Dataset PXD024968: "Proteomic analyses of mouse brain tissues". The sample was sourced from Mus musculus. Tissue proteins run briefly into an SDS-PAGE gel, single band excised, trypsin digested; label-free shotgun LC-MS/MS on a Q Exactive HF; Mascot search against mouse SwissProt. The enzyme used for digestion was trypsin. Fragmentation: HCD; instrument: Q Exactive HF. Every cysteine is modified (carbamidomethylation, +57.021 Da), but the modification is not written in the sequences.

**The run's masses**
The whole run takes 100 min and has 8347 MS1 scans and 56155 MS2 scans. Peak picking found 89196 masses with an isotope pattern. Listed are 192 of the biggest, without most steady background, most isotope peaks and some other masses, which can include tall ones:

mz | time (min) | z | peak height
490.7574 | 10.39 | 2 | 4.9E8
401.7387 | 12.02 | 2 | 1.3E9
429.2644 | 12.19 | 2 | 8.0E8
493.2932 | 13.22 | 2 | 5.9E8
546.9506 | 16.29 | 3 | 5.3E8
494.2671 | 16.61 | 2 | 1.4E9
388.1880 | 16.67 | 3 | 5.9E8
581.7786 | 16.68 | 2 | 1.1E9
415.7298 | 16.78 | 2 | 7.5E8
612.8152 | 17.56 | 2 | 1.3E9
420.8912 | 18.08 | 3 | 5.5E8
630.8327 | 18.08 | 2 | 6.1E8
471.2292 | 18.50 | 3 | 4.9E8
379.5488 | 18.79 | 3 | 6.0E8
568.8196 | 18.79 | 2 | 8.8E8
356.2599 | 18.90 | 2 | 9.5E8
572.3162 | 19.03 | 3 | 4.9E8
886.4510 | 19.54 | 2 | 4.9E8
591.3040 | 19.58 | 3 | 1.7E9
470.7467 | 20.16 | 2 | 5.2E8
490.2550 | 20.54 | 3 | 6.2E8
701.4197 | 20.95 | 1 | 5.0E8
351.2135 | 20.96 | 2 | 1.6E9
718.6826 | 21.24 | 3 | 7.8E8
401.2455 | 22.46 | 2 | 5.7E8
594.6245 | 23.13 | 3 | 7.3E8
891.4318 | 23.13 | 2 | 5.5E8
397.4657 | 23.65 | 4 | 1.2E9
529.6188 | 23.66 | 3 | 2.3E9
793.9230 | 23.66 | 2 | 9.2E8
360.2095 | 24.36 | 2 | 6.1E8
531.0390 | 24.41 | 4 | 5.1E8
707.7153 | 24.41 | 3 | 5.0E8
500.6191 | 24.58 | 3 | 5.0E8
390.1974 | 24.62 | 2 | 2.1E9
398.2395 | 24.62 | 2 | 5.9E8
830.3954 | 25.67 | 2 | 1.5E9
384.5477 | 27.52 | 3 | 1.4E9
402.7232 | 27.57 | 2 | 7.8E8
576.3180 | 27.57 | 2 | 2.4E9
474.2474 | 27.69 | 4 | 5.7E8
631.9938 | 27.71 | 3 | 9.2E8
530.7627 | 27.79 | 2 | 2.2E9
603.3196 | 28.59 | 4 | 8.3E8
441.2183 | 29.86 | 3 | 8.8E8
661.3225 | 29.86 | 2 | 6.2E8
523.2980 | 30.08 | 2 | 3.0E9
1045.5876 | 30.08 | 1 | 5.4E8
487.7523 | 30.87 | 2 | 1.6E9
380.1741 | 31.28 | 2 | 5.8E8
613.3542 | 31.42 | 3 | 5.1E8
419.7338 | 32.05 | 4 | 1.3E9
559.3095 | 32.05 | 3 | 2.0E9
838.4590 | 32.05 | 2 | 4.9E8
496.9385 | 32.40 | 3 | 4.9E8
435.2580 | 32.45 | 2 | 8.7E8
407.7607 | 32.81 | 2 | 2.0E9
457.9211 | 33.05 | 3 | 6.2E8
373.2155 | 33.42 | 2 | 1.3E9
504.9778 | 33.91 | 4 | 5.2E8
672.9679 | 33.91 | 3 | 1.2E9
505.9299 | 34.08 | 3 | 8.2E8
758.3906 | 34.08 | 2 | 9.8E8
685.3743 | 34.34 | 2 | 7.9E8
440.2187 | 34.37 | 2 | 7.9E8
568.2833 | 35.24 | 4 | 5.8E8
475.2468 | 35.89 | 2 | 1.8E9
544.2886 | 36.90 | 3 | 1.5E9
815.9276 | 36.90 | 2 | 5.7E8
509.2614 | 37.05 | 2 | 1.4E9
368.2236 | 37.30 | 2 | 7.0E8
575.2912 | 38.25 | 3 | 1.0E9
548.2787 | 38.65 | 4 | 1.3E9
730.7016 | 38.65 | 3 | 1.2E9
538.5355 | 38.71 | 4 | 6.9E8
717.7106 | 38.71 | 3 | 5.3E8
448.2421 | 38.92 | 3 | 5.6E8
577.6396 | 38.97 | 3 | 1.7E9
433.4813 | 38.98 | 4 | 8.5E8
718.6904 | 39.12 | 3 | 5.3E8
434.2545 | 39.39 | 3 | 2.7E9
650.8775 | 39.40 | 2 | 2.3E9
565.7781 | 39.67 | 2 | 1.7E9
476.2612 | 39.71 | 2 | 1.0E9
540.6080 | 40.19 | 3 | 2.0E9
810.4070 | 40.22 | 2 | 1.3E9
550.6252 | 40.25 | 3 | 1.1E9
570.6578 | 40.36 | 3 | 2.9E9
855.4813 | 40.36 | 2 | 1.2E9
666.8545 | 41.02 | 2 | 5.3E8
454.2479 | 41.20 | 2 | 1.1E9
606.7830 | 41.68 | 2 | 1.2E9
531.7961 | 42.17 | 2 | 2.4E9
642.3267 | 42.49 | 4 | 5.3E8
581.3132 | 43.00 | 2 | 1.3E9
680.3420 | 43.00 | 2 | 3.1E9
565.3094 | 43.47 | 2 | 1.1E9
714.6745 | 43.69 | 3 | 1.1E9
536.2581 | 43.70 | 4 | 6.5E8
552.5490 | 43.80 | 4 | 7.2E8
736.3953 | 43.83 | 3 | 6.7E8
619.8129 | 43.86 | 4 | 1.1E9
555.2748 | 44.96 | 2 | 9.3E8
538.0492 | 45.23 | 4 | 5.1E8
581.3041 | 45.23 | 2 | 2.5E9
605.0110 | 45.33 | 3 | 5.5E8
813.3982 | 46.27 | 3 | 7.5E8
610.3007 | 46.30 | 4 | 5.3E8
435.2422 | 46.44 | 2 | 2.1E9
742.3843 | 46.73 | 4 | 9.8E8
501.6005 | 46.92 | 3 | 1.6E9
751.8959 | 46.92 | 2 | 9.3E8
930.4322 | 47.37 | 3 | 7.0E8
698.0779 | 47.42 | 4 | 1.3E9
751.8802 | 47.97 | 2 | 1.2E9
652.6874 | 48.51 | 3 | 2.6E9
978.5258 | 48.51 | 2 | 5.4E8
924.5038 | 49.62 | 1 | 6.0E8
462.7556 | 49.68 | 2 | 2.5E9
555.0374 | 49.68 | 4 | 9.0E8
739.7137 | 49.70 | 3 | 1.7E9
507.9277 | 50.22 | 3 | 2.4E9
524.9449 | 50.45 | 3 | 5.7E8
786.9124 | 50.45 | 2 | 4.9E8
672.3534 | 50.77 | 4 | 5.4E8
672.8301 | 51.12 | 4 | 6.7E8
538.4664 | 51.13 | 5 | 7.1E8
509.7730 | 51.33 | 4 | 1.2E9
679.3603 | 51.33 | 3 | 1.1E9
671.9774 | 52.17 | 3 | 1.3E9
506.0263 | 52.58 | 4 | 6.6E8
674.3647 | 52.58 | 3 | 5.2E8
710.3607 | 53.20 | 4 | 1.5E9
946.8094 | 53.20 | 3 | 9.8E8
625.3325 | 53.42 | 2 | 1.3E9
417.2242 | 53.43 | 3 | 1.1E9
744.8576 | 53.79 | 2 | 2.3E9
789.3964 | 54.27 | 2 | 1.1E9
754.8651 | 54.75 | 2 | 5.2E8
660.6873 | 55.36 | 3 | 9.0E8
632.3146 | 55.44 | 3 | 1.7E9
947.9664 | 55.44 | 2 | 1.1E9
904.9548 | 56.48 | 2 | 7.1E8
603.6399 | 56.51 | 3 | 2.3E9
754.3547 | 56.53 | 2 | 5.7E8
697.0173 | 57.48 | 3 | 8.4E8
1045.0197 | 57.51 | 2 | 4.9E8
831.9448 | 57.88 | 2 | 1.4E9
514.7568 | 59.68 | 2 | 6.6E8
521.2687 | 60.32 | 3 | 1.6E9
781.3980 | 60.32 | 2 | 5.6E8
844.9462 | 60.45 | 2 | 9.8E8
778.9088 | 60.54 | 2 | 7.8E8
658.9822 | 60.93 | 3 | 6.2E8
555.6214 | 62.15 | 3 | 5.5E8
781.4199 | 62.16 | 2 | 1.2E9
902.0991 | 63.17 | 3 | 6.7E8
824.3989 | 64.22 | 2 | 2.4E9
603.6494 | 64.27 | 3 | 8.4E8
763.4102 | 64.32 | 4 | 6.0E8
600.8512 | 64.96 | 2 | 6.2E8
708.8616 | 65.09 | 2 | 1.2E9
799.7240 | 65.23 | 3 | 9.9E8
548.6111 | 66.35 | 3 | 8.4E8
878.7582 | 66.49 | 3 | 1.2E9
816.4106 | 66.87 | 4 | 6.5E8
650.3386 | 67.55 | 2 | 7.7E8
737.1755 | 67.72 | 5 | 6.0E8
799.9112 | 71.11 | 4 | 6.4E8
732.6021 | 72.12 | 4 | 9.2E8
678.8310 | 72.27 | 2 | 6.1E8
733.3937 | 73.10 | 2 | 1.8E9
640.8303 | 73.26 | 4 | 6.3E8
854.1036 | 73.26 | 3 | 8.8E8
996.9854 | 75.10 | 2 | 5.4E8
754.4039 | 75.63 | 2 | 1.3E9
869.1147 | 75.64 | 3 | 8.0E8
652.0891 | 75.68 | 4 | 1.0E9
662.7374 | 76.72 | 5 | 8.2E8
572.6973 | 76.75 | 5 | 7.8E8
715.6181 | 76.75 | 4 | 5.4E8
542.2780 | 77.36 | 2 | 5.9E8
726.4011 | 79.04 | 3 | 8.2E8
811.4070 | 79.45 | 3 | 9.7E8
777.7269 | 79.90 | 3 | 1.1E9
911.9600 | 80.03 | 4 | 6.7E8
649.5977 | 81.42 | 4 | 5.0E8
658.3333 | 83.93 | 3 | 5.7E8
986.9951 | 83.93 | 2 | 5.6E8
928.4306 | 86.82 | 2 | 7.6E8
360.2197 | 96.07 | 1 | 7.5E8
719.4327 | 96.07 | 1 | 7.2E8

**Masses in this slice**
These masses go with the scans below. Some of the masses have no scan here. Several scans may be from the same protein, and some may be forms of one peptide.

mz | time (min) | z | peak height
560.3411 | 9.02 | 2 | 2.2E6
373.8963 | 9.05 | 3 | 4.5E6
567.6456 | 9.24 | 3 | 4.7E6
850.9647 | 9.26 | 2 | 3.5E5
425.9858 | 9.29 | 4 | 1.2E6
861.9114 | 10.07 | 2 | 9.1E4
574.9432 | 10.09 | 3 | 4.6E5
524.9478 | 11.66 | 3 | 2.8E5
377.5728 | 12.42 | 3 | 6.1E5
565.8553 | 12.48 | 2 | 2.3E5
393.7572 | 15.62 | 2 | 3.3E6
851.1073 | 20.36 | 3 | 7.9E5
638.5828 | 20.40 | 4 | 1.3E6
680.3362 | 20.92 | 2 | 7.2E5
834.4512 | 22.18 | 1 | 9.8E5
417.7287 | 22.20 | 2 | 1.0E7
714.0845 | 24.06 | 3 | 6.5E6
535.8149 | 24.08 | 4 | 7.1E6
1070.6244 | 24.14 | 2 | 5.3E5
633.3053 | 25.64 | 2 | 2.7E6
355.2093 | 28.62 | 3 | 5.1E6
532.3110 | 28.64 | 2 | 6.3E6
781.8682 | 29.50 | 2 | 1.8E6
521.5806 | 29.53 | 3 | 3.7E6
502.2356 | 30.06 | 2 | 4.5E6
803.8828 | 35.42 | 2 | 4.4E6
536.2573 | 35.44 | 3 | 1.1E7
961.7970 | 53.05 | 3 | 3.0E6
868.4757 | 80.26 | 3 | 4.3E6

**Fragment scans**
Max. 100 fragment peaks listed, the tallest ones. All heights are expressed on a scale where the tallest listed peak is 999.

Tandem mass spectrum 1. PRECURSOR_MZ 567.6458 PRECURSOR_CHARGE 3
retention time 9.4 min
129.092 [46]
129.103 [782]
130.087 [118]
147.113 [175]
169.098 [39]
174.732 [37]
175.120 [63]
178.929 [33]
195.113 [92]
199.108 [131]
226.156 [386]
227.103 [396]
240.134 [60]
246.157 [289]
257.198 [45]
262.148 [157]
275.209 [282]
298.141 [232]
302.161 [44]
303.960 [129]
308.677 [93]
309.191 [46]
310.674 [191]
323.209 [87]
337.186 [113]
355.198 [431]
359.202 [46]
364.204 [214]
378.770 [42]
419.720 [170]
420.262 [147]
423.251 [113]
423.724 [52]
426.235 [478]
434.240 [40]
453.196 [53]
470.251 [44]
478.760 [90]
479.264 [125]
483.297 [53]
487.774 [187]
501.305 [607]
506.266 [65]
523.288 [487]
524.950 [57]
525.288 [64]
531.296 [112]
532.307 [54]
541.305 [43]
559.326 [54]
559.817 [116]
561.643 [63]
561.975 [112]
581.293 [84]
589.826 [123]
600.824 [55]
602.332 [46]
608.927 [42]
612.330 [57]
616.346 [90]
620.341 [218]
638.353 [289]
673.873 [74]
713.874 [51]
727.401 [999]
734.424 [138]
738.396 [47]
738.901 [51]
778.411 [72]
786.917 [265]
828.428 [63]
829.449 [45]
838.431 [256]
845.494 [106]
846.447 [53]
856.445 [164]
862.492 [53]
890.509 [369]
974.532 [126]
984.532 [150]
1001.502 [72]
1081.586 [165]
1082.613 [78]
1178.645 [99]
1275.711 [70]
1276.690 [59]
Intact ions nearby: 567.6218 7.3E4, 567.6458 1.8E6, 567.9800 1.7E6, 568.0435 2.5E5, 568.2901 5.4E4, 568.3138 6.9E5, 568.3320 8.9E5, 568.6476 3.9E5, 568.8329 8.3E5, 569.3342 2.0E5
Assignment: KPEAPPPKEPEPEKK
How sure: secure
Other candidates: none close
Source protein: a variant or close relative of Titin (Ttn, A2ASS6)
Fragment ions:
- y1 +K, 147.113
- y2 +K, 275.209
- y4 +PE, 501.305
- y6 +PE, 727.401
- y6(2+), 364.204
- y7 +E, 856.445
- y8 +K, 984.532
- y9 +P, 1081.586
- y9(2+), 541.305
- y10 +P, 1178.645
- y10(2+), 589.826
- y11 +P, 1275.711
- y11(2+), 638.353
- y12(2+) +A, 673.873
- y13(2+) +E, 738.396
- y14(2+) +P, 786.917
- y14(3+), 524.950
- b2 +KP, 226.156
- b3 +E, 355.198
- b4 +A, 426.235
- b5 +P, 523.288
- b5(2+), 262.148
- b6 +P, 620.341
- b6(2+), 310.674
- b7(2+) +P, 359.202
- b8 +K, 845.494
- b8(2+), 423.251
- b9 +E, 974.532
- b9(2+), 487.774
- b11(2+) +PE, 600.824
- b13(2+) +PE, 713.874
- y1-H2O, 129.103
- y1-NH3, 130.087
- y2-H2O, 257.198
- y4-H2O, 483.297
- y5-H2O, 612.330
- y7-H2O, 838.431
- y7-H2O(2+), 419.720
- y14-NH3(2+), 778.411
- b3-H2O, 337.186
- b3-H2O(2+), 169.098
- b5-NH3, 506.266
- b6-H2O, 602.332
- b6-NH3(2+), 302.161
- b9-H2O(2+), 478.760
- p-H2O(3+), 561.643
- p-NH3(3+), 561.975
- internal PP, 195.113
- internal PE-CO, 199.108
- internal PE, 227.103
- internal PEA, 298.141
- internal PPK, 323.209
- internal PPPK, 420.262
- internal EPEP, 453.196
- internal PKEPE, 581.293
- y14(3+) 13C, 525.288
- y13(2+) 13C, 738.901

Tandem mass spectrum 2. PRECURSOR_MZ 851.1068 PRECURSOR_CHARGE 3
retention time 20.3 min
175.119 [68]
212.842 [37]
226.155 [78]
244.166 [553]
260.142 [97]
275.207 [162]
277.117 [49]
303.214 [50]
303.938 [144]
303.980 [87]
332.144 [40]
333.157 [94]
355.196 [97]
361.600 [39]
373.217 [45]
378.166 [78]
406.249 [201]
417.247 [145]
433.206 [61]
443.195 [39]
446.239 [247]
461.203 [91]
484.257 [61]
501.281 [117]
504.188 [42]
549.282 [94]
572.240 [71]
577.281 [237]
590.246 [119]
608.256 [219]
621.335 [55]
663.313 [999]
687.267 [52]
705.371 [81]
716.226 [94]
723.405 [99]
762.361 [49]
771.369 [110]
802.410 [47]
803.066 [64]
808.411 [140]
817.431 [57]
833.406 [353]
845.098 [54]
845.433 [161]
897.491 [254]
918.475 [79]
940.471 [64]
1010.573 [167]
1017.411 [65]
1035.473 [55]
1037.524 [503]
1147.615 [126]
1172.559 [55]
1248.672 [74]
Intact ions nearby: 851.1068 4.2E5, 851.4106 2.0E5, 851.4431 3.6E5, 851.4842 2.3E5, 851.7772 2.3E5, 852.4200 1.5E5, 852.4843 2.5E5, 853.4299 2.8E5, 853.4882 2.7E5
Assignment: TREVMVTTQEQTHISHEQIRK
How sure: probable
Other candidates: none close
Source protein: Titin (Ttn, A2ASS6)
Fragment ions:
- y2 +RK, 303.214
- y7, 897.491
- y8 +I, 1010.573
- y9 +H, 1147.615
- y10 +T, 1248.672
- b7, 817.431
- b8 +T, 918.475
- b13(2+), 771.369
- y13-H2O(2+), 808.411
- b13-H2O(2+), 762.361
- p-H2O(3+), 845.098
- p-NH3(3+), 845.433

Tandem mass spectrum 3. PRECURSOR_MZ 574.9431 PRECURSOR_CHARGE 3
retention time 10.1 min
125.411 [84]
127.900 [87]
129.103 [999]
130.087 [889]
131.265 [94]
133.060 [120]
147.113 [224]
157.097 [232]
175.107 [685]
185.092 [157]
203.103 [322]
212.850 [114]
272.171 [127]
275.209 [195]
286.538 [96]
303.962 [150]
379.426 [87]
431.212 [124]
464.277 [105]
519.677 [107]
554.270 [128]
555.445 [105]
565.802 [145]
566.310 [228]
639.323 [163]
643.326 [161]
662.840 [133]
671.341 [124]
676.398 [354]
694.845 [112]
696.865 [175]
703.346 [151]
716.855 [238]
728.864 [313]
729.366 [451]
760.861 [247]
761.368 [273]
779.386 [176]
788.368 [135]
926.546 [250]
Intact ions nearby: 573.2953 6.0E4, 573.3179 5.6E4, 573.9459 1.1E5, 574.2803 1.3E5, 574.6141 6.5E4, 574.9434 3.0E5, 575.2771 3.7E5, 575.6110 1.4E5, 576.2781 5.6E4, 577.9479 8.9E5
Assignment: TTDQM(ox)GM(ox)HISSQVKK
How sure: secure
Other candidates: none close
Source protein: Titin (Ttn, A2ASS6)
Fragment ions:
- y1 +K, 147.113
- y2 +K, 275.209
- y6, 676.398
- y8 +HI, 926.546
- y10(2+) +GM(ox), 565.802
- y11(2+) +M(ox), 639.323
- y12(2+) +Q, 703.346
- y13(2+) +D, 760.861
- b2 +TT, 203.103
- y1-H2O, 129.103
- y1-NH3, 130.087
- y12-NH3(2+), 694.845
- y13-CH4SO(2+), 728.864
- b2-H2O, 185.092
- a2, 175.107
- y13-CH4SO(2+) 13C, 729.366
- y13(2+) 13C, 761.368

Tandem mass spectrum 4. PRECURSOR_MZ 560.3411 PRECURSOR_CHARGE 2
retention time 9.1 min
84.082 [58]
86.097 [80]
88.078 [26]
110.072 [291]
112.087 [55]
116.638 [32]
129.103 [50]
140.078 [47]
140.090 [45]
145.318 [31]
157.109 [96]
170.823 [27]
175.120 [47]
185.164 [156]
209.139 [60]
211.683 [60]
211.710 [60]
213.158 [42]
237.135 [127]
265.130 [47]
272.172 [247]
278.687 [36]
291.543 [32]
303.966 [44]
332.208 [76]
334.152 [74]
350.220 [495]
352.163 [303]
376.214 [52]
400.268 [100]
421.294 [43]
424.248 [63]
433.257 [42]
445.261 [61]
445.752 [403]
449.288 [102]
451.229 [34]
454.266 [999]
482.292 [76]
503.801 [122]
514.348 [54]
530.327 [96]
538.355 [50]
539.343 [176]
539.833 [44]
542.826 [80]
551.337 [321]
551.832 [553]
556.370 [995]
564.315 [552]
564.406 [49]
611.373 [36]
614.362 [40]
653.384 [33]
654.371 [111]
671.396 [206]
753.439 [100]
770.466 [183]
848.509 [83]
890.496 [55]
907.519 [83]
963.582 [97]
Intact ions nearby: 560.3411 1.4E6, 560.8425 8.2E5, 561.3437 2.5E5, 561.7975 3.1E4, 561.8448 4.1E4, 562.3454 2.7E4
Assignment: LVHVDKRPR
How sure: secure
Other candidates: none close
Source protein: Titin (Ttn, A2ASS6)
Fragment ions:
- y1 +R, 175.120
- y2 +P, 272.172
- y4 +KR, 556.370
- y4(2+), 278.687
- y5 +D, 671.396
- y6 +V, 770.466
- y7 +H, 907.519
- y7(2+), 454.266
- y8(2+) +V, 503.801
- b2 +LV, 213.158
- b3 +H, 350.220
- b4 +V, 449.288
- b5 +D, 564.315
- b7 +KR, 848.509
- y1-H2O, 157.109
- y4-H2O, 538.355
- y4-NH3, 539.343
- y5-H2O, 653.384
- y5-NH3, 654.371
- y6-NH3, 753.439
- y7-NH3, 890.496
- y7-H2O(2+), 445.261
- y7-NH3(2+), 445.752
- b3-H2O, 332.208
- a2, 185.164
- a4, 421.294
- p-H2O(2+), 551.337
- p-NH3(2+), 551.832
- internal VH-CO, 209.139
- internal VH, 237.135
- internal HVD, 352.163
- internal VHVD, 451.229
- imm K-NH3, 84.082
- imm L/I, 86.097
- imm H, 110.072
- imm R-NH3, 112.087

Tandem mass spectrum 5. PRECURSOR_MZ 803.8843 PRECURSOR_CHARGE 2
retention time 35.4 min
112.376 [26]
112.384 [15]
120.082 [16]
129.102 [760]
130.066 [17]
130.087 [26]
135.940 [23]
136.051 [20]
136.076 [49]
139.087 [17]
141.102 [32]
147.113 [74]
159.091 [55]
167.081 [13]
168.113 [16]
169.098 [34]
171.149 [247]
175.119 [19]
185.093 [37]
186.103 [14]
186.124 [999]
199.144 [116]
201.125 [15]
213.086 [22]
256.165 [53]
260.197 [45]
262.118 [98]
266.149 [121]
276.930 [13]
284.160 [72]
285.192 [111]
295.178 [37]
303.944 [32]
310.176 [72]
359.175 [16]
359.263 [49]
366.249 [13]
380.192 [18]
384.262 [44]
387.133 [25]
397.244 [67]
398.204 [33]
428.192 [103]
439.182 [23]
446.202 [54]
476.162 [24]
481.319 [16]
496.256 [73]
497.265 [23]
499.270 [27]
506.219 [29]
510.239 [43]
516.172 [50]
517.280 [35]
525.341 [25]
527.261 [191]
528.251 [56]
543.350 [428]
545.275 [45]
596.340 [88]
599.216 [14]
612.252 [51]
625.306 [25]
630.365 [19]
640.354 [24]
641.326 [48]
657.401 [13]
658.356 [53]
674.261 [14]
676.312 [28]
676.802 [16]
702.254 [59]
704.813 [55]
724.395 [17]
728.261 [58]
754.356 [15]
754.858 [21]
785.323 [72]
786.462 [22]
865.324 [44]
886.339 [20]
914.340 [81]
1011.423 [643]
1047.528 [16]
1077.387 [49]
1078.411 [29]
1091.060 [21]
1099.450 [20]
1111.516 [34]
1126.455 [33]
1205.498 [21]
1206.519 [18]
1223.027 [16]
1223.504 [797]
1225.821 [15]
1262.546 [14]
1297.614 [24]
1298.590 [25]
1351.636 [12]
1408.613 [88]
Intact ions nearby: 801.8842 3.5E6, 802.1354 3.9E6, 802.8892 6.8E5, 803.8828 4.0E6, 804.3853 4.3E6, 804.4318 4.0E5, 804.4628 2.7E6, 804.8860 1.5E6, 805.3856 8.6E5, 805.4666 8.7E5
Assignment: VVGKPDPECEWYK
How sure: secure
Other candidates: none close
Source protein: Titin (Ttn, A2ASS6)
Fragment ions:
- y1 +K, 147.113
- y2 +Y, 310.176
- y3 +W, 496.256
- y4 +E, 625.306
- y5 +C, 785.323
- y7 +PE, 1011.423
- y7(2+), 506.219
- y8 +D, 1126.455
- y9 +P, 1223.504
- y9(2+), 612.252
- y10(2+) +K, 676.312
- y11 +G, 1408.613
- y11(2+), 704.813
- y12(2+) +V, 754.356
- b2 +VV, 199.144
- b3 +G, 256.165
- b4 +K, 384.262
- b5 +P, 481.319
- b6 +D, 596.340
- b10, 1111.516
- b11 +W, 1297.614
- y1-H2O, 129.102
- y1-NH3, 130.087
- y9-H2O, 1205.498
- b4-H2O, 366.249
- a2, 171.149
- internal VGK, 285.192
- internal PEC, 387.133
- internal GKPD, 398.204
- internal PDPE, 439.182
- internal CEW, 476.162
- internal PDPEC, 599.216
- internal PECEW, 702.254
- internal PDPECE, 728.261
- internal PECEWY, 865.324
- imm Y, 136.076
- imm W, 159.091
- y12(2+) 13C, 754.858

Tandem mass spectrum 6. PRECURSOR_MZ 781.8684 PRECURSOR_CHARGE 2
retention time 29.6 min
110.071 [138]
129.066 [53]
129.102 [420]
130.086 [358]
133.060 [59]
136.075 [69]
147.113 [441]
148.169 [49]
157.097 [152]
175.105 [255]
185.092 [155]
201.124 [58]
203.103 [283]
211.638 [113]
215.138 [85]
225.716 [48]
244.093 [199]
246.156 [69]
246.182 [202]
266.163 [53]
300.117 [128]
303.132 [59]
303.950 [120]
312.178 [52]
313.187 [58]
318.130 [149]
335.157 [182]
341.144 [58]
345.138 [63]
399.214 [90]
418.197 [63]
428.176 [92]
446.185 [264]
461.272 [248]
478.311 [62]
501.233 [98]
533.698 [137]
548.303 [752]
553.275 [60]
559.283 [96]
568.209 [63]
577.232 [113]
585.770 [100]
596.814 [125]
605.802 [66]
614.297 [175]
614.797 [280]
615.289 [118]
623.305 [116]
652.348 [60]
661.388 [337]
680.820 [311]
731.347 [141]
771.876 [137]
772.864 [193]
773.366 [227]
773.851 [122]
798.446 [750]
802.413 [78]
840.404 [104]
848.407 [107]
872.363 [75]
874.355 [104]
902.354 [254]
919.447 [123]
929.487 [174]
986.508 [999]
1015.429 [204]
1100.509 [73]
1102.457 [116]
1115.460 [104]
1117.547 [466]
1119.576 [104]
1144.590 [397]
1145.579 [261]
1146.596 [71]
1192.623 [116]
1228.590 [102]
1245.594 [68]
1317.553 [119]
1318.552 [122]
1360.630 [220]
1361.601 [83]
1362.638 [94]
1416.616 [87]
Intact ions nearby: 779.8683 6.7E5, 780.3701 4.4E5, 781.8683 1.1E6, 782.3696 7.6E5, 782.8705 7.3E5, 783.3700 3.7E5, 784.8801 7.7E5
Against scan 3, this peptide measures about 160.09 Da lighter. Recurring here: scan 3's b2 and y1. Moved by the same mass, divided by the ion's charge: scan 3's y11(2+) to 559.283 (y10(2+) here), y12(2+) to 623.305 (y11(2+) here), y13(2+) to 680.820 (y12(2+) here).
Assignment: TTDQMGMHISSQVK
How sure: secure
Other candidates: none close
Source protein: Titin (Ttn, A2ASS6)
Fragment ions:
- y1 +K, 147.113
- y2 +V, 246.182
- y4 +SQ, 461.272
- y5 +S, 548.303
- y6 +I, 661.388
- y7 +H, 798.446
- y8 +M, 929.487
- y9 +G, 986.508
- y10 +M, 1117.547
- y10(2+), 559.283
- y11 +Q, 1245.594
- y11(2+), 623.305
- y12 +D, 1360.630
- y12(2+), 680.820
- y13(2+) +T, 731.347
- b2 +TT, 203.103
- b3 +D, 318.130
- b4 +Q, 446.185
- b5 +M, 577.232
- b8 +GMH, 902.354
- b9 +I, 1015.429
- b10 +S, 1102.457
- b12 +SQ, 1317.553
- b13 +V, 1416.616
- y1-H2O, 129.102
- y1-NH3, 130.086
- y10-NH3, 1100.509
- y11-NH3, 1228.590
- y11-H2O(2+), 614.297
- y11-NH3(2+), 614.797
- b2-H2O, 185.092
- b3-H2O, 300.117
- b4-H2O, 428.176
- a2, 175.105
- a8, 874.355
- p-H2O(2+), 772.864
- p-NH3(2+), 773.366
- internal IS, 201.124
- internal DQ, 244.093
- internal SSQ, 303.132
- internal TDQ, 345.138
- imm H, 110.071
- b12 13C, 1318.552

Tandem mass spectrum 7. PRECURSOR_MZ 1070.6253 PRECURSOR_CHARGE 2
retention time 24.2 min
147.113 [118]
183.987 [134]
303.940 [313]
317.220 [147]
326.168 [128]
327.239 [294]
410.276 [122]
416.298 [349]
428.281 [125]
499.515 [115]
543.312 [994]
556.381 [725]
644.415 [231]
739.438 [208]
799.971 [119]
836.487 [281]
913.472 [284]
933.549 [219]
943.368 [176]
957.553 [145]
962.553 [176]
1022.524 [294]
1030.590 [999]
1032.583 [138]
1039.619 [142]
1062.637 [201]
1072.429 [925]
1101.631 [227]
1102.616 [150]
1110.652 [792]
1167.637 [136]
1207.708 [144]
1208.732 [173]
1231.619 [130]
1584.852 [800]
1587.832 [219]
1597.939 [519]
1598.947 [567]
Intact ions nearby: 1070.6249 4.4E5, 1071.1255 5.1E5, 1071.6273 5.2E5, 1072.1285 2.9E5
Assignment: KVVTKPKEEAPPPPVPEVAK
How sure: secure
Other candidates: none close
Source protein: a variant or close relative of Titin (Ttn, A2ASS6)
Fragment ions:
- y1 +K, 147.113
- y3 +VA, 317.220
- y5 +PE, 543.312
- y7 +PV, 739.438
- y8 +P, 836.487
- y9 +P, 933.549
- y10 +P, 1030.590
- y11 +A, 1101.631
- y15, 1584.852
- b3 +KVV, 327.239
- b4 +T, 428.281
- b5 +K, 556.381
- b9, 1039.619
- b10 +A, 1110.652
- b11 +P, 1207.708
- b15, 1597.939
- b4-H2O, 410.276
- b15 13C, 1598.947

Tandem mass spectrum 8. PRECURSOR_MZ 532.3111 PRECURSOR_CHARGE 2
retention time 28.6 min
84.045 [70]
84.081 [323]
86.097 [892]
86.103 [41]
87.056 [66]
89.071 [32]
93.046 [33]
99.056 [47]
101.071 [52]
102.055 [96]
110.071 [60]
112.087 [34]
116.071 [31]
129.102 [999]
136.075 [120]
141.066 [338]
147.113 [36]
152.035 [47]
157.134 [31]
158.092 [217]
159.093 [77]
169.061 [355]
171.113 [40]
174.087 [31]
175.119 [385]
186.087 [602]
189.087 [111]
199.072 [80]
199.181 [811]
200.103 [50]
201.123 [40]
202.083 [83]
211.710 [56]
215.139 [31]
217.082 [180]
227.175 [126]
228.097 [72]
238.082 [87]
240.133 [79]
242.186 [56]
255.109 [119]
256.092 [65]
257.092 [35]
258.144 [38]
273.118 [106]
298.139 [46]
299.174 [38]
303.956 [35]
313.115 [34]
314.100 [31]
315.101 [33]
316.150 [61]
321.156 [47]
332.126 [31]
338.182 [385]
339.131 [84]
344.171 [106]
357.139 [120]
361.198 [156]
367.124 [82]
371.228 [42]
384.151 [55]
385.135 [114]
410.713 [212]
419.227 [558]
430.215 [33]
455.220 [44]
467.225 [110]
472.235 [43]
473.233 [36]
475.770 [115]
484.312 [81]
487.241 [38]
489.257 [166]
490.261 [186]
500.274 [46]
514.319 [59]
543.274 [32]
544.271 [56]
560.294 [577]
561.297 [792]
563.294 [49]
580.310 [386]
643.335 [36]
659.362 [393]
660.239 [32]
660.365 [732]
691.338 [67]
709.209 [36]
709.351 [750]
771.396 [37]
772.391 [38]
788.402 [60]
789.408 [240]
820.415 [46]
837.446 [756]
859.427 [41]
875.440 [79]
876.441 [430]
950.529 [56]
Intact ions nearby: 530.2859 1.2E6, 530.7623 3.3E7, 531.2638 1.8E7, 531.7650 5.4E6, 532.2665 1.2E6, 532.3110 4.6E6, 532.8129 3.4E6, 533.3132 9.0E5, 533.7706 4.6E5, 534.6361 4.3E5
Assignment: LIKEIEYR
How sure: secure
Other candidates: none close
Source protein: Titin (Ttn, A2ASS6)
Fragment ions:
- y1 +R, 175.119
- y2 +Y, 338.182
- y3 +E, 467.225
- y4 +I, 580.310
- y5 +E, 709.351
- y6 +K, 837.446
- y6(2+), 419.227
- y7 +I, 950.529
- y7(2+), 475.770
- b2 +LI, 227.175
- b4 +KE, 484.312
- y1-NH3, 158.092
- y2-NH3, 321.156
- y5-H2O, 691.338
- y6-NH3, 820.415
- y6-NH3(2+), 410.713
- a2, 199.181
- internal IKE, 371.228
- internal KEIE, 500.274
- imm E-H2O, 84.045
- imm K-NH3, 84.081
- imm L/I, 86.097
- imm E, 102.055
- imm R-NH3, 112.087
- imm Y, 136.075
Apparently also in the isolation window: ANSEVAQWR [z=2] - b2 186.087, b3 273.118, y2 361.198, y3 489.257, y4 560.294, y5 659.362, y6 788.402, y7 875.440

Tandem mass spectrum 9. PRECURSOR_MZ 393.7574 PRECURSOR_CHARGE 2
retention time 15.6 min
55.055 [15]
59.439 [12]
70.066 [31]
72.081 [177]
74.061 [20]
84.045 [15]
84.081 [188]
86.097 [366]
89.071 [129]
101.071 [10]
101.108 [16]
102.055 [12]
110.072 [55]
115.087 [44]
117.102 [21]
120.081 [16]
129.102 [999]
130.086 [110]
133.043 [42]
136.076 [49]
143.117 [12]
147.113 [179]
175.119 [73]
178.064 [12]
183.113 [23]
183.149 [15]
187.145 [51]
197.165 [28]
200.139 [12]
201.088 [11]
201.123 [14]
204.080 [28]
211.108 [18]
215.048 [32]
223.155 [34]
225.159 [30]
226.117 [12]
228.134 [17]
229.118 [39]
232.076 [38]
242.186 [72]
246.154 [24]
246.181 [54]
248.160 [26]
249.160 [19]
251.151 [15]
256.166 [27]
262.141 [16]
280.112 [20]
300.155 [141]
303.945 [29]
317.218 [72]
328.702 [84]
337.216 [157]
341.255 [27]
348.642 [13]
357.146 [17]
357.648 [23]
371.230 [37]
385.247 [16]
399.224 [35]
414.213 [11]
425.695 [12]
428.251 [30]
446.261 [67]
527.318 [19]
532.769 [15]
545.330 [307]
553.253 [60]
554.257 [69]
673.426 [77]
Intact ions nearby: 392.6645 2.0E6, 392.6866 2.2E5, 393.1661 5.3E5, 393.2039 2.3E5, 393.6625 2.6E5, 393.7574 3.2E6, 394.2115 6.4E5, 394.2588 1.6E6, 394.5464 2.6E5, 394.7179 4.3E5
Assignment: LKVEAVK
How sure: secure
Other candidates: none close
Source protein: Titin (Ttn, A2ASS6)
Fragment ions:
- y1 +K, 147.113
- y2 +V, 246.181
- y3 +A, 317.218
- y4 +E, 446.261
- y5 +V, 545.330
- y6 +K, 673.426
- y6(2+), 337.216
- b2 +LK, 242.186
- b3 +V, 341.255
- y1-H2O, 129.102
- y1-NH3, 130.086
- y4-H2O, 428.251
- y5-H2O, 527.318
- y6-NH3(2+), 328.702
- b2-NH3, 225.159
- p-NH3(2+), 385.247
- internal EA, 201.088
- internal VE-CO, 201.123
- internal VE-H2O, 211.108
- internal VE, 229.118
- internal VEA, 300.155
- internal VEAV, 399.224
- imm V, 72.081
- imm E-H2O, 84.045
- imm K-NH3, 84.081
- imm L/I, 86.097
- imm K, 101.108
- imm E, 102.055

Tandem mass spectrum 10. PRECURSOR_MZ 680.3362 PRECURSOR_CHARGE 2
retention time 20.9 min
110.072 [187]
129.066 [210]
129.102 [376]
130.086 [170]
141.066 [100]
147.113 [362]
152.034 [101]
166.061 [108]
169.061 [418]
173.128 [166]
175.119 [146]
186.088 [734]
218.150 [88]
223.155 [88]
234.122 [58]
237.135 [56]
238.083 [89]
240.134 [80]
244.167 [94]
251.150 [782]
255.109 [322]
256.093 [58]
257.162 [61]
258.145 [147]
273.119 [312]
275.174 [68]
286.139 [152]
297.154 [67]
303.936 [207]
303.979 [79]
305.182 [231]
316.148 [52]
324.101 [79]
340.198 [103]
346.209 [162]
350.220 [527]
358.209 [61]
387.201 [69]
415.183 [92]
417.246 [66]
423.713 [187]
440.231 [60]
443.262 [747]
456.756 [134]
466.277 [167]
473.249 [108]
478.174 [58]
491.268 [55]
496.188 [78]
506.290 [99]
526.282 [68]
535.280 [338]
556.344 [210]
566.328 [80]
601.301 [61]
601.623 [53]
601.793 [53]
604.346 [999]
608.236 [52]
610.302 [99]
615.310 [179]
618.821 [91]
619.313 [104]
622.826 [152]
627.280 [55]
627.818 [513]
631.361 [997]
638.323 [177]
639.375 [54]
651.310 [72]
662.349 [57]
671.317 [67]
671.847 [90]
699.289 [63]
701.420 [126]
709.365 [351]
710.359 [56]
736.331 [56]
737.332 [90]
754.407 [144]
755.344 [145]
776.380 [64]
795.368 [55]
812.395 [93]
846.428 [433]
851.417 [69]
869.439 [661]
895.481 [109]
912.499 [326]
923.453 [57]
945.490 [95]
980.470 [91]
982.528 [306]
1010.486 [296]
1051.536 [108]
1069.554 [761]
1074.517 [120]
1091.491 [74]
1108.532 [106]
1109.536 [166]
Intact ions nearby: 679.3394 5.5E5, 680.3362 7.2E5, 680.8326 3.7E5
Assignment: DGIEVHAGDKYR
How sure: probable
Other candidates: none close
Source protein: Titin (Ttn, A2ASS6)
Fragment ions:
- y1 +R, 175.119
- y3 +KY, 466.277
- y5 +GD, 638.323
- y6 +A, 709.365
- y7 +H, 846.428
- y7(2+), 423.713
- y8 +V, 945.490
- y8(2+), 473.249
- y11(2+) +GIE, 622.826
- b3 +DGI, 286.139
- b4 +E, 415.183
- b6 +VH, 651.310
- a3, 258.145
- imm H, 110.072

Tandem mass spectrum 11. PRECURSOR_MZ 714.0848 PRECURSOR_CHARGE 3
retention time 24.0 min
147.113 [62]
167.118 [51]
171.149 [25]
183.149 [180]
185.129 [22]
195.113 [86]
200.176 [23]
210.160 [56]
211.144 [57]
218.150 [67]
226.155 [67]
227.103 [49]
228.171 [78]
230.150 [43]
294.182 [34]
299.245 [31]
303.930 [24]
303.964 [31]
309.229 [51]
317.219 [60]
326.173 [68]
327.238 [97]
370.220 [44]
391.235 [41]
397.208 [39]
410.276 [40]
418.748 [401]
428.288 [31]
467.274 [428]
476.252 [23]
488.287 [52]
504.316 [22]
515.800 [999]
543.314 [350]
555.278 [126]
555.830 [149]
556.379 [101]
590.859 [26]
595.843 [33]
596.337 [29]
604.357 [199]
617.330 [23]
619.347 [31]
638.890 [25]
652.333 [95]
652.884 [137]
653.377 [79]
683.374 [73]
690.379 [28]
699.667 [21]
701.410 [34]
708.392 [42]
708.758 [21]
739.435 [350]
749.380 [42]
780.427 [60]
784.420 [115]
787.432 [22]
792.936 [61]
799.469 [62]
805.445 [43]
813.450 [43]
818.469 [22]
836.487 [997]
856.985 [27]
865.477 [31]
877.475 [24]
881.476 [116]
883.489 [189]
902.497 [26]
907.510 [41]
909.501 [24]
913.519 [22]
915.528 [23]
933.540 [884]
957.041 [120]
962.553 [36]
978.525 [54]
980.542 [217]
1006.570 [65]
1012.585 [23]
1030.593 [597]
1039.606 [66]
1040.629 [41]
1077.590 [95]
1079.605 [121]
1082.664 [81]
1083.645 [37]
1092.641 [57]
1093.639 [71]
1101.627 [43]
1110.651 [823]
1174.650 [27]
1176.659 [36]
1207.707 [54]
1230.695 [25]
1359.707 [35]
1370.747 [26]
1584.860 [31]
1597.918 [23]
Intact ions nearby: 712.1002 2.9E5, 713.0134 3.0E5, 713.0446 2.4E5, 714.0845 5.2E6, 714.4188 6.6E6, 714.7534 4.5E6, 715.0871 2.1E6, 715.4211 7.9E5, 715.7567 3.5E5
Same neutral mass as scan 7, at another charge and at about the same time. The peaks in common include that scan's y3, y5, y7, y8, y9, y10, y11 and y15.
Assignment: KVVTKPKEEAPPPPVPEVAK
How sure: secure
Other candidates: none close
Source protein: a variant or close relative of Titin (Ttn, A2ASS6)
Fragment ions:
- y1 +K, 147.113
- y2 +A, 218.150
- y3 +V, 317.219
- y5 +PE, 543.314
- y7 +PV, 739.435
- y7(2+), 370.220
- y8 +P, 836.487
- y8(2+), 418.748
- y9 +P, 933.540
- y9(2+), 467.274
- y10 +P, 1030.593
- y10(2+), 515.800
- y11 +A, 1101.627
- y13 +EE, 1359.707
- y15 +PK, 1584.860
- y15(2+), 792.936
- y16(2+) +K, 856.985
- y17(2+) +T, 907.510
- y18(2+) +V, 957.041
- y19(2+) +V, 1006.570
- b2 +KV, 228.171
- b3 +V, 327.238
- b4 +T, 428.288
- b5 +K, 556.379
- b9, 1039.606
- b10 +A, 1110.651
- b10(2+), 555.830
- b11 +P, 1207.707
- b11(2+), 604.357
- b12(2+) +P, 652.884
- b13(2+) +P, 701.410
- b15 +PV, 1597.918
- b15(2+), 799.469
- y8-H2O, 818.469
- y9-H2O, 915.528
- y10-H2O, 1012.585
- y15-NH3(2+), 784.420
- b2-H2O, 210.160
- b2-NH3, 211.144
- b3-H2O, 309.229
- b4-H2O, 410.276
- b10-H2O, 1092.641
- b11-NH3(2+), 595.843
- a2, 200.176
- a3, 299.245
- a10, 1082.664
- internal PP-CO, 167.118
- internal PP, 195.113
- internal KP, 226.155
- internal PE, 227.103
- internal TK, 230.150
- internal PPV, 294.182
- internal VPE, 326.173
- internal PPPV, 391.235
- internal PEVA, 397.208
- internal PPPPV, 488.287
- internal PKEEA, 555.278
- internal PPPVPE, 617.330
- internal PPVPEV, 619.347
- internal PKEEAP, 652.333
- b10-H2O 13C, 1093.639

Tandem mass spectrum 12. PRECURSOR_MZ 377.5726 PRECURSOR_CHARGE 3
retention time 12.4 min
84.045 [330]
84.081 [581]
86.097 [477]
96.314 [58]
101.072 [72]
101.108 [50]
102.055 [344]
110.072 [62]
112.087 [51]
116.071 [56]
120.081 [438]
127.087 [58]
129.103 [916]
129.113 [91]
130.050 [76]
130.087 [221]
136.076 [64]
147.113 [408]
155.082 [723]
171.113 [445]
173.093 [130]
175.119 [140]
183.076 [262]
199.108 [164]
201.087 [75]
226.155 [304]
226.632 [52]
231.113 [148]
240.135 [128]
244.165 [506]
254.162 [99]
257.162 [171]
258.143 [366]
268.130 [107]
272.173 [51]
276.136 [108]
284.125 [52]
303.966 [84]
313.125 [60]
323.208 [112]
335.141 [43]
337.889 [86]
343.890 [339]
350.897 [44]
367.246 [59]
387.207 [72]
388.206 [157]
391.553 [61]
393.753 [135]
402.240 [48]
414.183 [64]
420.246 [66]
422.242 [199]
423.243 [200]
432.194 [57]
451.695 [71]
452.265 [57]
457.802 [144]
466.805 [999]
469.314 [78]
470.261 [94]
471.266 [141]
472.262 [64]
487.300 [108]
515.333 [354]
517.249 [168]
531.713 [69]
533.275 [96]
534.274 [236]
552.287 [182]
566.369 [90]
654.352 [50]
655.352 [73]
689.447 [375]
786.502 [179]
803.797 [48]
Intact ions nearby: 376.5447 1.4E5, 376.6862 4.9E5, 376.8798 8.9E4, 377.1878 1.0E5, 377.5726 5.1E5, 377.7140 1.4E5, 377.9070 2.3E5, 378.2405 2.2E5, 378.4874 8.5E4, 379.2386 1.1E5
Assignment: TPPRIPPKPK
How sure: secure
Other candidates: none close
Source protein: Titin (Ttn, A2ASS6)
Fragment ions:
- y1 +K, 147.113
- y2 +P, 244.165
- y4 +PK, 469.314
- y5 +P, 566.369
- y8(2+) +PRI, 466.805
- y9(2+) +P, 515.333
- y9(3+), 343.890
- b2 +TP, 199.108
- b4 +PR, 452.265
- b4(2+), 226.632
- y1-H2O, 129.103
- y1-NH3, 130.087
- y2-H2O, 226.155
- a2, 171.113
- internal PPK, 323.208
- internal PRI, 367.246
- internal PRIPPK, 689.447
- imm K-NH3, 84.081
- imm L/I, 86.097
- imm K, 101.108
- imm R-NH3, 112.087
- imm R, 129.113

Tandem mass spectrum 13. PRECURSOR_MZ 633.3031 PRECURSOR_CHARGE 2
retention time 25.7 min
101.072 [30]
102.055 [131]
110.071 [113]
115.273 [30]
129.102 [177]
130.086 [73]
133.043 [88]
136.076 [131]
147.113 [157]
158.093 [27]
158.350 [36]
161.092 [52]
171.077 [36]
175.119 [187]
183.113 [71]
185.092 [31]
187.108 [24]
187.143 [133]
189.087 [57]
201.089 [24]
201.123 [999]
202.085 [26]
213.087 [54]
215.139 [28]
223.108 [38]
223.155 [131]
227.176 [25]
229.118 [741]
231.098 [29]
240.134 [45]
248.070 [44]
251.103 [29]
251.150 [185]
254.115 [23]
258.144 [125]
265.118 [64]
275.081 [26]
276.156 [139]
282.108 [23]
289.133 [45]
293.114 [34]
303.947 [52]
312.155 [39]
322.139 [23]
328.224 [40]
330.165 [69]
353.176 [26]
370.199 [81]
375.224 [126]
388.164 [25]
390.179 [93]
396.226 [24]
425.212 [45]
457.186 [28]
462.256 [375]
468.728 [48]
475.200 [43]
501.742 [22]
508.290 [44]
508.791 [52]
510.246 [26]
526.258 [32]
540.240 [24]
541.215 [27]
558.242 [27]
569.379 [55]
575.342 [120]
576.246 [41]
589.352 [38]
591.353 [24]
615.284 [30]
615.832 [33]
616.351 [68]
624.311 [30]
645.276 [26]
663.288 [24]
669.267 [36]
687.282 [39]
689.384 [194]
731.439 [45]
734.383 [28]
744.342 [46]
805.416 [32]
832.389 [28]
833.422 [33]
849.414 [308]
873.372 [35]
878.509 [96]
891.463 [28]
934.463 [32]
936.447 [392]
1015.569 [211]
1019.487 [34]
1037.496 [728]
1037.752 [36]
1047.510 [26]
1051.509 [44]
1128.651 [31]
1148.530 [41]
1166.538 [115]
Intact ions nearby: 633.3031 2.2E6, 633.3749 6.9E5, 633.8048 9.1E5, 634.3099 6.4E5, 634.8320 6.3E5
Assignment: VETSCNLSVEK
How sure: secure
Other candidates: none close
Source protein: Titin (Ttn, A2ASS6)
Fragment ions:
- y1 +K, 147.113
- y2 +E, 276.156
- y3 +V, 375.224
- y4 +S, 462.256
- y5 +L, 575.342
- y6 +N, 689.384
- y7 +C, 849.414
- y7(2+), 425.212
- y8 +S, 936.447
- y8(2+), 468.728
- y9 +T, 1037.496
- y10 +E, 1166.538
- b2 +VE, 229.118
- b3 +T, 330.165
- y1-H2O, 129.102
- y1-NH3, 130.086
- y2-H2O, 258.144
- y7-NH3, 832.389
- y9-H2O, 1019.487
- y9-H2O(2+), 510.246
- y10-H2O, 1148.530
- b3-H2O, 312.155
- b8-H2O, 873.372
- a2, 201.123
- internal TS-CO, 161.092
- internal TS-H2O, 171.077
- internal SV, 187.108
- internal TS, 189.087
- internal ET-H2O, 213.087
- internal ET, 231.098
- internal SC, 248.070
- internal CN, 275.081
- internal CNL, 388.164
- internal SCNL, 475.200
- imm E, 102.055
- imm C(cam), 133.043
Apparently also in the isolation window: HLHFTLVKDR [z=2] - y1 175.119, b2 251.150, y6 731.439, y7 878.509, y8 1015.569, y9 1128.651

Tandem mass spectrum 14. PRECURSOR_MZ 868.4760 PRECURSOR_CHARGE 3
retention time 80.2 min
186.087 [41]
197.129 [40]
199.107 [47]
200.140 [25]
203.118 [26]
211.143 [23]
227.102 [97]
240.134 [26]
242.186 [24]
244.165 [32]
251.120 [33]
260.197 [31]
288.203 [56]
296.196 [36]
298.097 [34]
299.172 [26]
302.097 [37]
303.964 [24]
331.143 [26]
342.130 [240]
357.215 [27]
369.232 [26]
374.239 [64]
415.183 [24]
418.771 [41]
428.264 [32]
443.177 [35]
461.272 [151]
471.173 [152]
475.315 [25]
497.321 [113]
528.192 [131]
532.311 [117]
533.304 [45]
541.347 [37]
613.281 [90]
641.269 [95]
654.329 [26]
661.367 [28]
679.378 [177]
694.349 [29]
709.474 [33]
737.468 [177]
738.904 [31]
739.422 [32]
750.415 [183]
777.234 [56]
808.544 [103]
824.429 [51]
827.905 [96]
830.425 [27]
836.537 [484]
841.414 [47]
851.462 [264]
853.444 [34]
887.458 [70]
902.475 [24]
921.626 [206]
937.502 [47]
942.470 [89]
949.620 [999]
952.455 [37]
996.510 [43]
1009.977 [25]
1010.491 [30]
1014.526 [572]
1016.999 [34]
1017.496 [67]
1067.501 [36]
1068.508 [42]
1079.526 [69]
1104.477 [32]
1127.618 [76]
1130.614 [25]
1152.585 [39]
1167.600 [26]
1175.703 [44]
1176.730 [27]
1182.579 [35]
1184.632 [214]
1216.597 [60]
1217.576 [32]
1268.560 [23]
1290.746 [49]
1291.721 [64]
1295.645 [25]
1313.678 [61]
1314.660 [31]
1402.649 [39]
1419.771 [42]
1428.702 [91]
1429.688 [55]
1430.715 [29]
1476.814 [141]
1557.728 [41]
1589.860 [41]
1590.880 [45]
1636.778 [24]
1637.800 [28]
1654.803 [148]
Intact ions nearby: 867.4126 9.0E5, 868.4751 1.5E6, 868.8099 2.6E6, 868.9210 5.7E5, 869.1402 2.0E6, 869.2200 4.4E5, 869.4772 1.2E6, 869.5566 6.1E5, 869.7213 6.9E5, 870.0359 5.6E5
Assignment: ASLRIPVVLPEDEGIYTAFASNIK
How sure: secure
Other candidates: none close
Source protein: Titin (Ttn, A2ASS6)
Fragment ions:
- y2 +IK, 260.197
- y3 +N, 374.239
- y4 +S, 461.272
- y5 +A, 532.311
- y6 +F, 679.378
- y7 +A, 750.415
- y8 +T, 851.462
- y9 +Y, 1014.526
- y10 +I, 1127.618
- y11 +G, 1184.632
- y12 +E, 1313.678
- y13 +D, 1428.702
- y14 +E, 1557.728
- y15 +P, 1654.803
- y15(2+), 827.905
- b4, 428.264
- b5 +I, 541.347
- b7 +PV, 737.468
- b7(2+), 369.232
- b8 +V, 836.537
- b8(2+), 418.771
- b9 +L, 949.620
- b9(2+), 475.315
- b11 +PE, 1175.703
- b12 +D, 1290.746
- b13 +E, 1419.771
- b14 +G, 1476.814
- b14(2+), 738.904
- y2-H2O, 242.186
- y3-NH3, 357.215
- y6-H2O, 661.367
- y9-H2O, 996.510
- y11-NH3, 1167.600
- y15-H2O, 1636.778
- a3, 244.165
- a7, 709.474
- a8, 808.544
- a9, 921.626
- internal PV, 197.129
- internal PE-CO, 199.107
- internal IP, 211.143
- internal PE, 227.102
- internal PVV, 296.196
- internal DEG, 302.097
- internal PED, 342.130
- internal DEGI, 415.183
- internal PEDE, 471.173
- internal PEDEG, 528.192

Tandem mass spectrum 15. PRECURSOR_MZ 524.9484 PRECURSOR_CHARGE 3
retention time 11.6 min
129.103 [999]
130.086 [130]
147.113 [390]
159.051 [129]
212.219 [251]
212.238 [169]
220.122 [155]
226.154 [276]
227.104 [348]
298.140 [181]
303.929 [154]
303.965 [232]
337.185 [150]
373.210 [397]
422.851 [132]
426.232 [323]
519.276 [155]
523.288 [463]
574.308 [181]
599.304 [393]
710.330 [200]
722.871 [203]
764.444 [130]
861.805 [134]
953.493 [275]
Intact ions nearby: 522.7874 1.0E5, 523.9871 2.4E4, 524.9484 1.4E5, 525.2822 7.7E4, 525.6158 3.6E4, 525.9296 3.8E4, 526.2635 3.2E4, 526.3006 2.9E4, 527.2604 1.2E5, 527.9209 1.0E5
Against scan 1, the neutral mass is about 128.09 Da lighter. The peaks in common include that scan's b2, b4, b5 and y1. Moved by the same mass, divided by the ion's charge: scan 1's y4 to 373.210 (y3 here), y6 to 599.304 (y5 here), y9 to 953.493 (y8 here), y11(2+) to 574.308 (y10(2+) here), y14(2+) to 722.871 (y13(2+) here).
Assignment: KPEAPPPKEPEPEK
How sure: secure
Other candidates: none close
Source protein: a variant or close relative of Titin (Ttn, A2ASS6)
Fragment ions:
- y1 +K, 147.113
- y3 +PE, 373.210
- y5 +PE, 599.304
- y8 +PKE, 953.493
- y10(2+) +PP, 574.308
- y13(2+) +PEA, 722.871
- b2 +KP, 226.154
- b4 +EA, 426.232
- b5 +P, 523.288
- y1-H2O, 129.103
- y1-NH3, 130.086
- y6-H2O, 710.330
- b3-H2O, 337.185
- p-NH3(3+), 519.276
- internal PE, 227.104
- internal PEA, 298.140

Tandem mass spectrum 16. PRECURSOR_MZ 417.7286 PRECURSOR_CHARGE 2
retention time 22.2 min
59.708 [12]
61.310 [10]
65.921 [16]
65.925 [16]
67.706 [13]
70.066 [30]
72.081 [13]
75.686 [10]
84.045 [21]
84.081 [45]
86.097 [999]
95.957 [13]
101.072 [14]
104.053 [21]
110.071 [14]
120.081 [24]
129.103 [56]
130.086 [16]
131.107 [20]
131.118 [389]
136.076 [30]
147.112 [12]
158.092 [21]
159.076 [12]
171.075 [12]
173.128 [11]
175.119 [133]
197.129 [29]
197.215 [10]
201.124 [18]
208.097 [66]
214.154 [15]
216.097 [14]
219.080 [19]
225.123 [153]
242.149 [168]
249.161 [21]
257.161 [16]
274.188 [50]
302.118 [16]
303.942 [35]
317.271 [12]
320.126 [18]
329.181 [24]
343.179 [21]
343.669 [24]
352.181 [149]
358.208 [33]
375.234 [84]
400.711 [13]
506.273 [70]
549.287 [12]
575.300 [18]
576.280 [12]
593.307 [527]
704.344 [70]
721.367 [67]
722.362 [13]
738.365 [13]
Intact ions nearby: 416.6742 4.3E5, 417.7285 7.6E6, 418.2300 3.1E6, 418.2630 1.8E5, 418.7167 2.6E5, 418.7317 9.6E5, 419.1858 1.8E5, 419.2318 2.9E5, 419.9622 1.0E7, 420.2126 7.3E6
Assignment: LQSMTVR
How sure: secure
Other candidates: none close
Source protein: Titin (Ttn, A2ASS6)
Fragment ions:
- y1 +R, 175.119
- y2 +V, 274.188
- y3 +T, 375.234
- y4 +M, 506.273
- y5 +S, 593.307
- y6 +Q, 721.367
- b2 +LQ, 242.149
- b3 +S, 329.181
- y1-NH3, 158.092
- y2-NH3, 257.161
- y3-NH3, 358.208
- y5-H2O, 575.300
- y5-NH3, 576.280
- y6-NH3, 704.344
- y6-H2O(2+), 352.181
- b2-NH3, 225.123
- a2, 214.154
- internal TV-CO, 173.128
- internal TV, 201.124
- internal QS, 216.097
- internal SM, 219.080
- internal SMT-H2O, 302.118
- internal SMT, 320.126
- imm V, 72.081
- imm Q-NH3, 84.045
- imm L/I, 86.097
- imm Q, 101.072
- imm M, 104.053

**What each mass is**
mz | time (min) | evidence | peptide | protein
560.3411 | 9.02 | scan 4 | LVHVDKRPR | Ttn
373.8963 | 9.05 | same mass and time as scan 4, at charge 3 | LVHVDKRPR | Ttn
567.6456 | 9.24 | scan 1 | KPEAPPPKEPEPEKK | a variant or close relative of Ttn
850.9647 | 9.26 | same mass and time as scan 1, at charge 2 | KPEAPPPKEPEPEKK | a variant or close relative of Ttn
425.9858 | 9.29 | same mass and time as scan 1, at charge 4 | KPEAPPPKEPEPEKK | a variant or close relative of Ttn
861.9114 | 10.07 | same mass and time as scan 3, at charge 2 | TTDQM(ox)GM(ox)HISSQVKK | Ttn
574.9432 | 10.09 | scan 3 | TTDQM(ox)GM(ox)HISSQVKK | Ttn
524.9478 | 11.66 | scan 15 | KPEAPPPKEPEPEK | a variant or close relative of Ttn
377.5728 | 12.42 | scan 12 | TPPRIPPKPK | Ttn
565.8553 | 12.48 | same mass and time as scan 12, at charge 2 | TPPRIPPKPK | Ttn
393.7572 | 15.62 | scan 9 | LKVEAVK | Ttn
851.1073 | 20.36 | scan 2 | TREVMVTTQEQTHISHEQIRK | Ttn
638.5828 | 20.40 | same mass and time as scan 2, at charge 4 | TREVMVTTQEQTHISHEQIRK | Ttn
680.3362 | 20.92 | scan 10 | DGIEVHAGDKYR | Ttn
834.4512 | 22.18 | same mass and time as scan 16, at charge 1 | LQSMTVR | Ttn
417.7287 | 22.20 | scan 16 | LQSMTVR | Ttn
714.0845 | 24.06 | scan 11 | KVVTKPKEEAPPPPVPEVAK | a variant or close relative of Ttn
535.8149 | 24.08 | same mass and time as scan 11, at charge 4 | KVVTKPKEEAPPPPVPEVAK | a variant or close relative of Ttn
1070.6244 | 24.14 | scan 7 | KVVTKPKEEAPPPPVPEVAK | a variant or close relative of Ttn
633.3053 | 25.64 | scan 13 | VETSCNLSVEK | Ttn
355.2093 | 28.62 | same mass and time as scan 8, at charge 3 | LIKEIEYR | Ttn
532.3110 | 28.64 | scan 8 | LIKEIEYR | Ttn
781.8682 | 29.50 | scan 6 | TTDQMGMHISSQVK | Ttn
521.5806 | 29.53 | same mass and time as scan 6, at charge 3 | TTDQMGMHISSQVK | Ttn
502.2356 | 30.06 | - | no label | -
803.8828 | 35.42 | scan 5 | VVGKPDPECEWYK | Ttn
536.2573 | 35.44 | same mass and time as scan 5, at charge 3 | VVGKPDPECEWYK | Ttn
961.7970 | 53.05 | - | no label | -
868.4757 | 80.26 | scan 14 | ASLRIPVVLPEDEGIYTAFASNIK | Ttn

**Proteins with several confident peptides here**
- Scans 1, 2, 3, 4, 5, 6, 7, 8, 9, 10, 11, 12, 13, 14, 15 and 16: 15 peptides of Titin (Ttn, A2ASS6) or of its close relatives.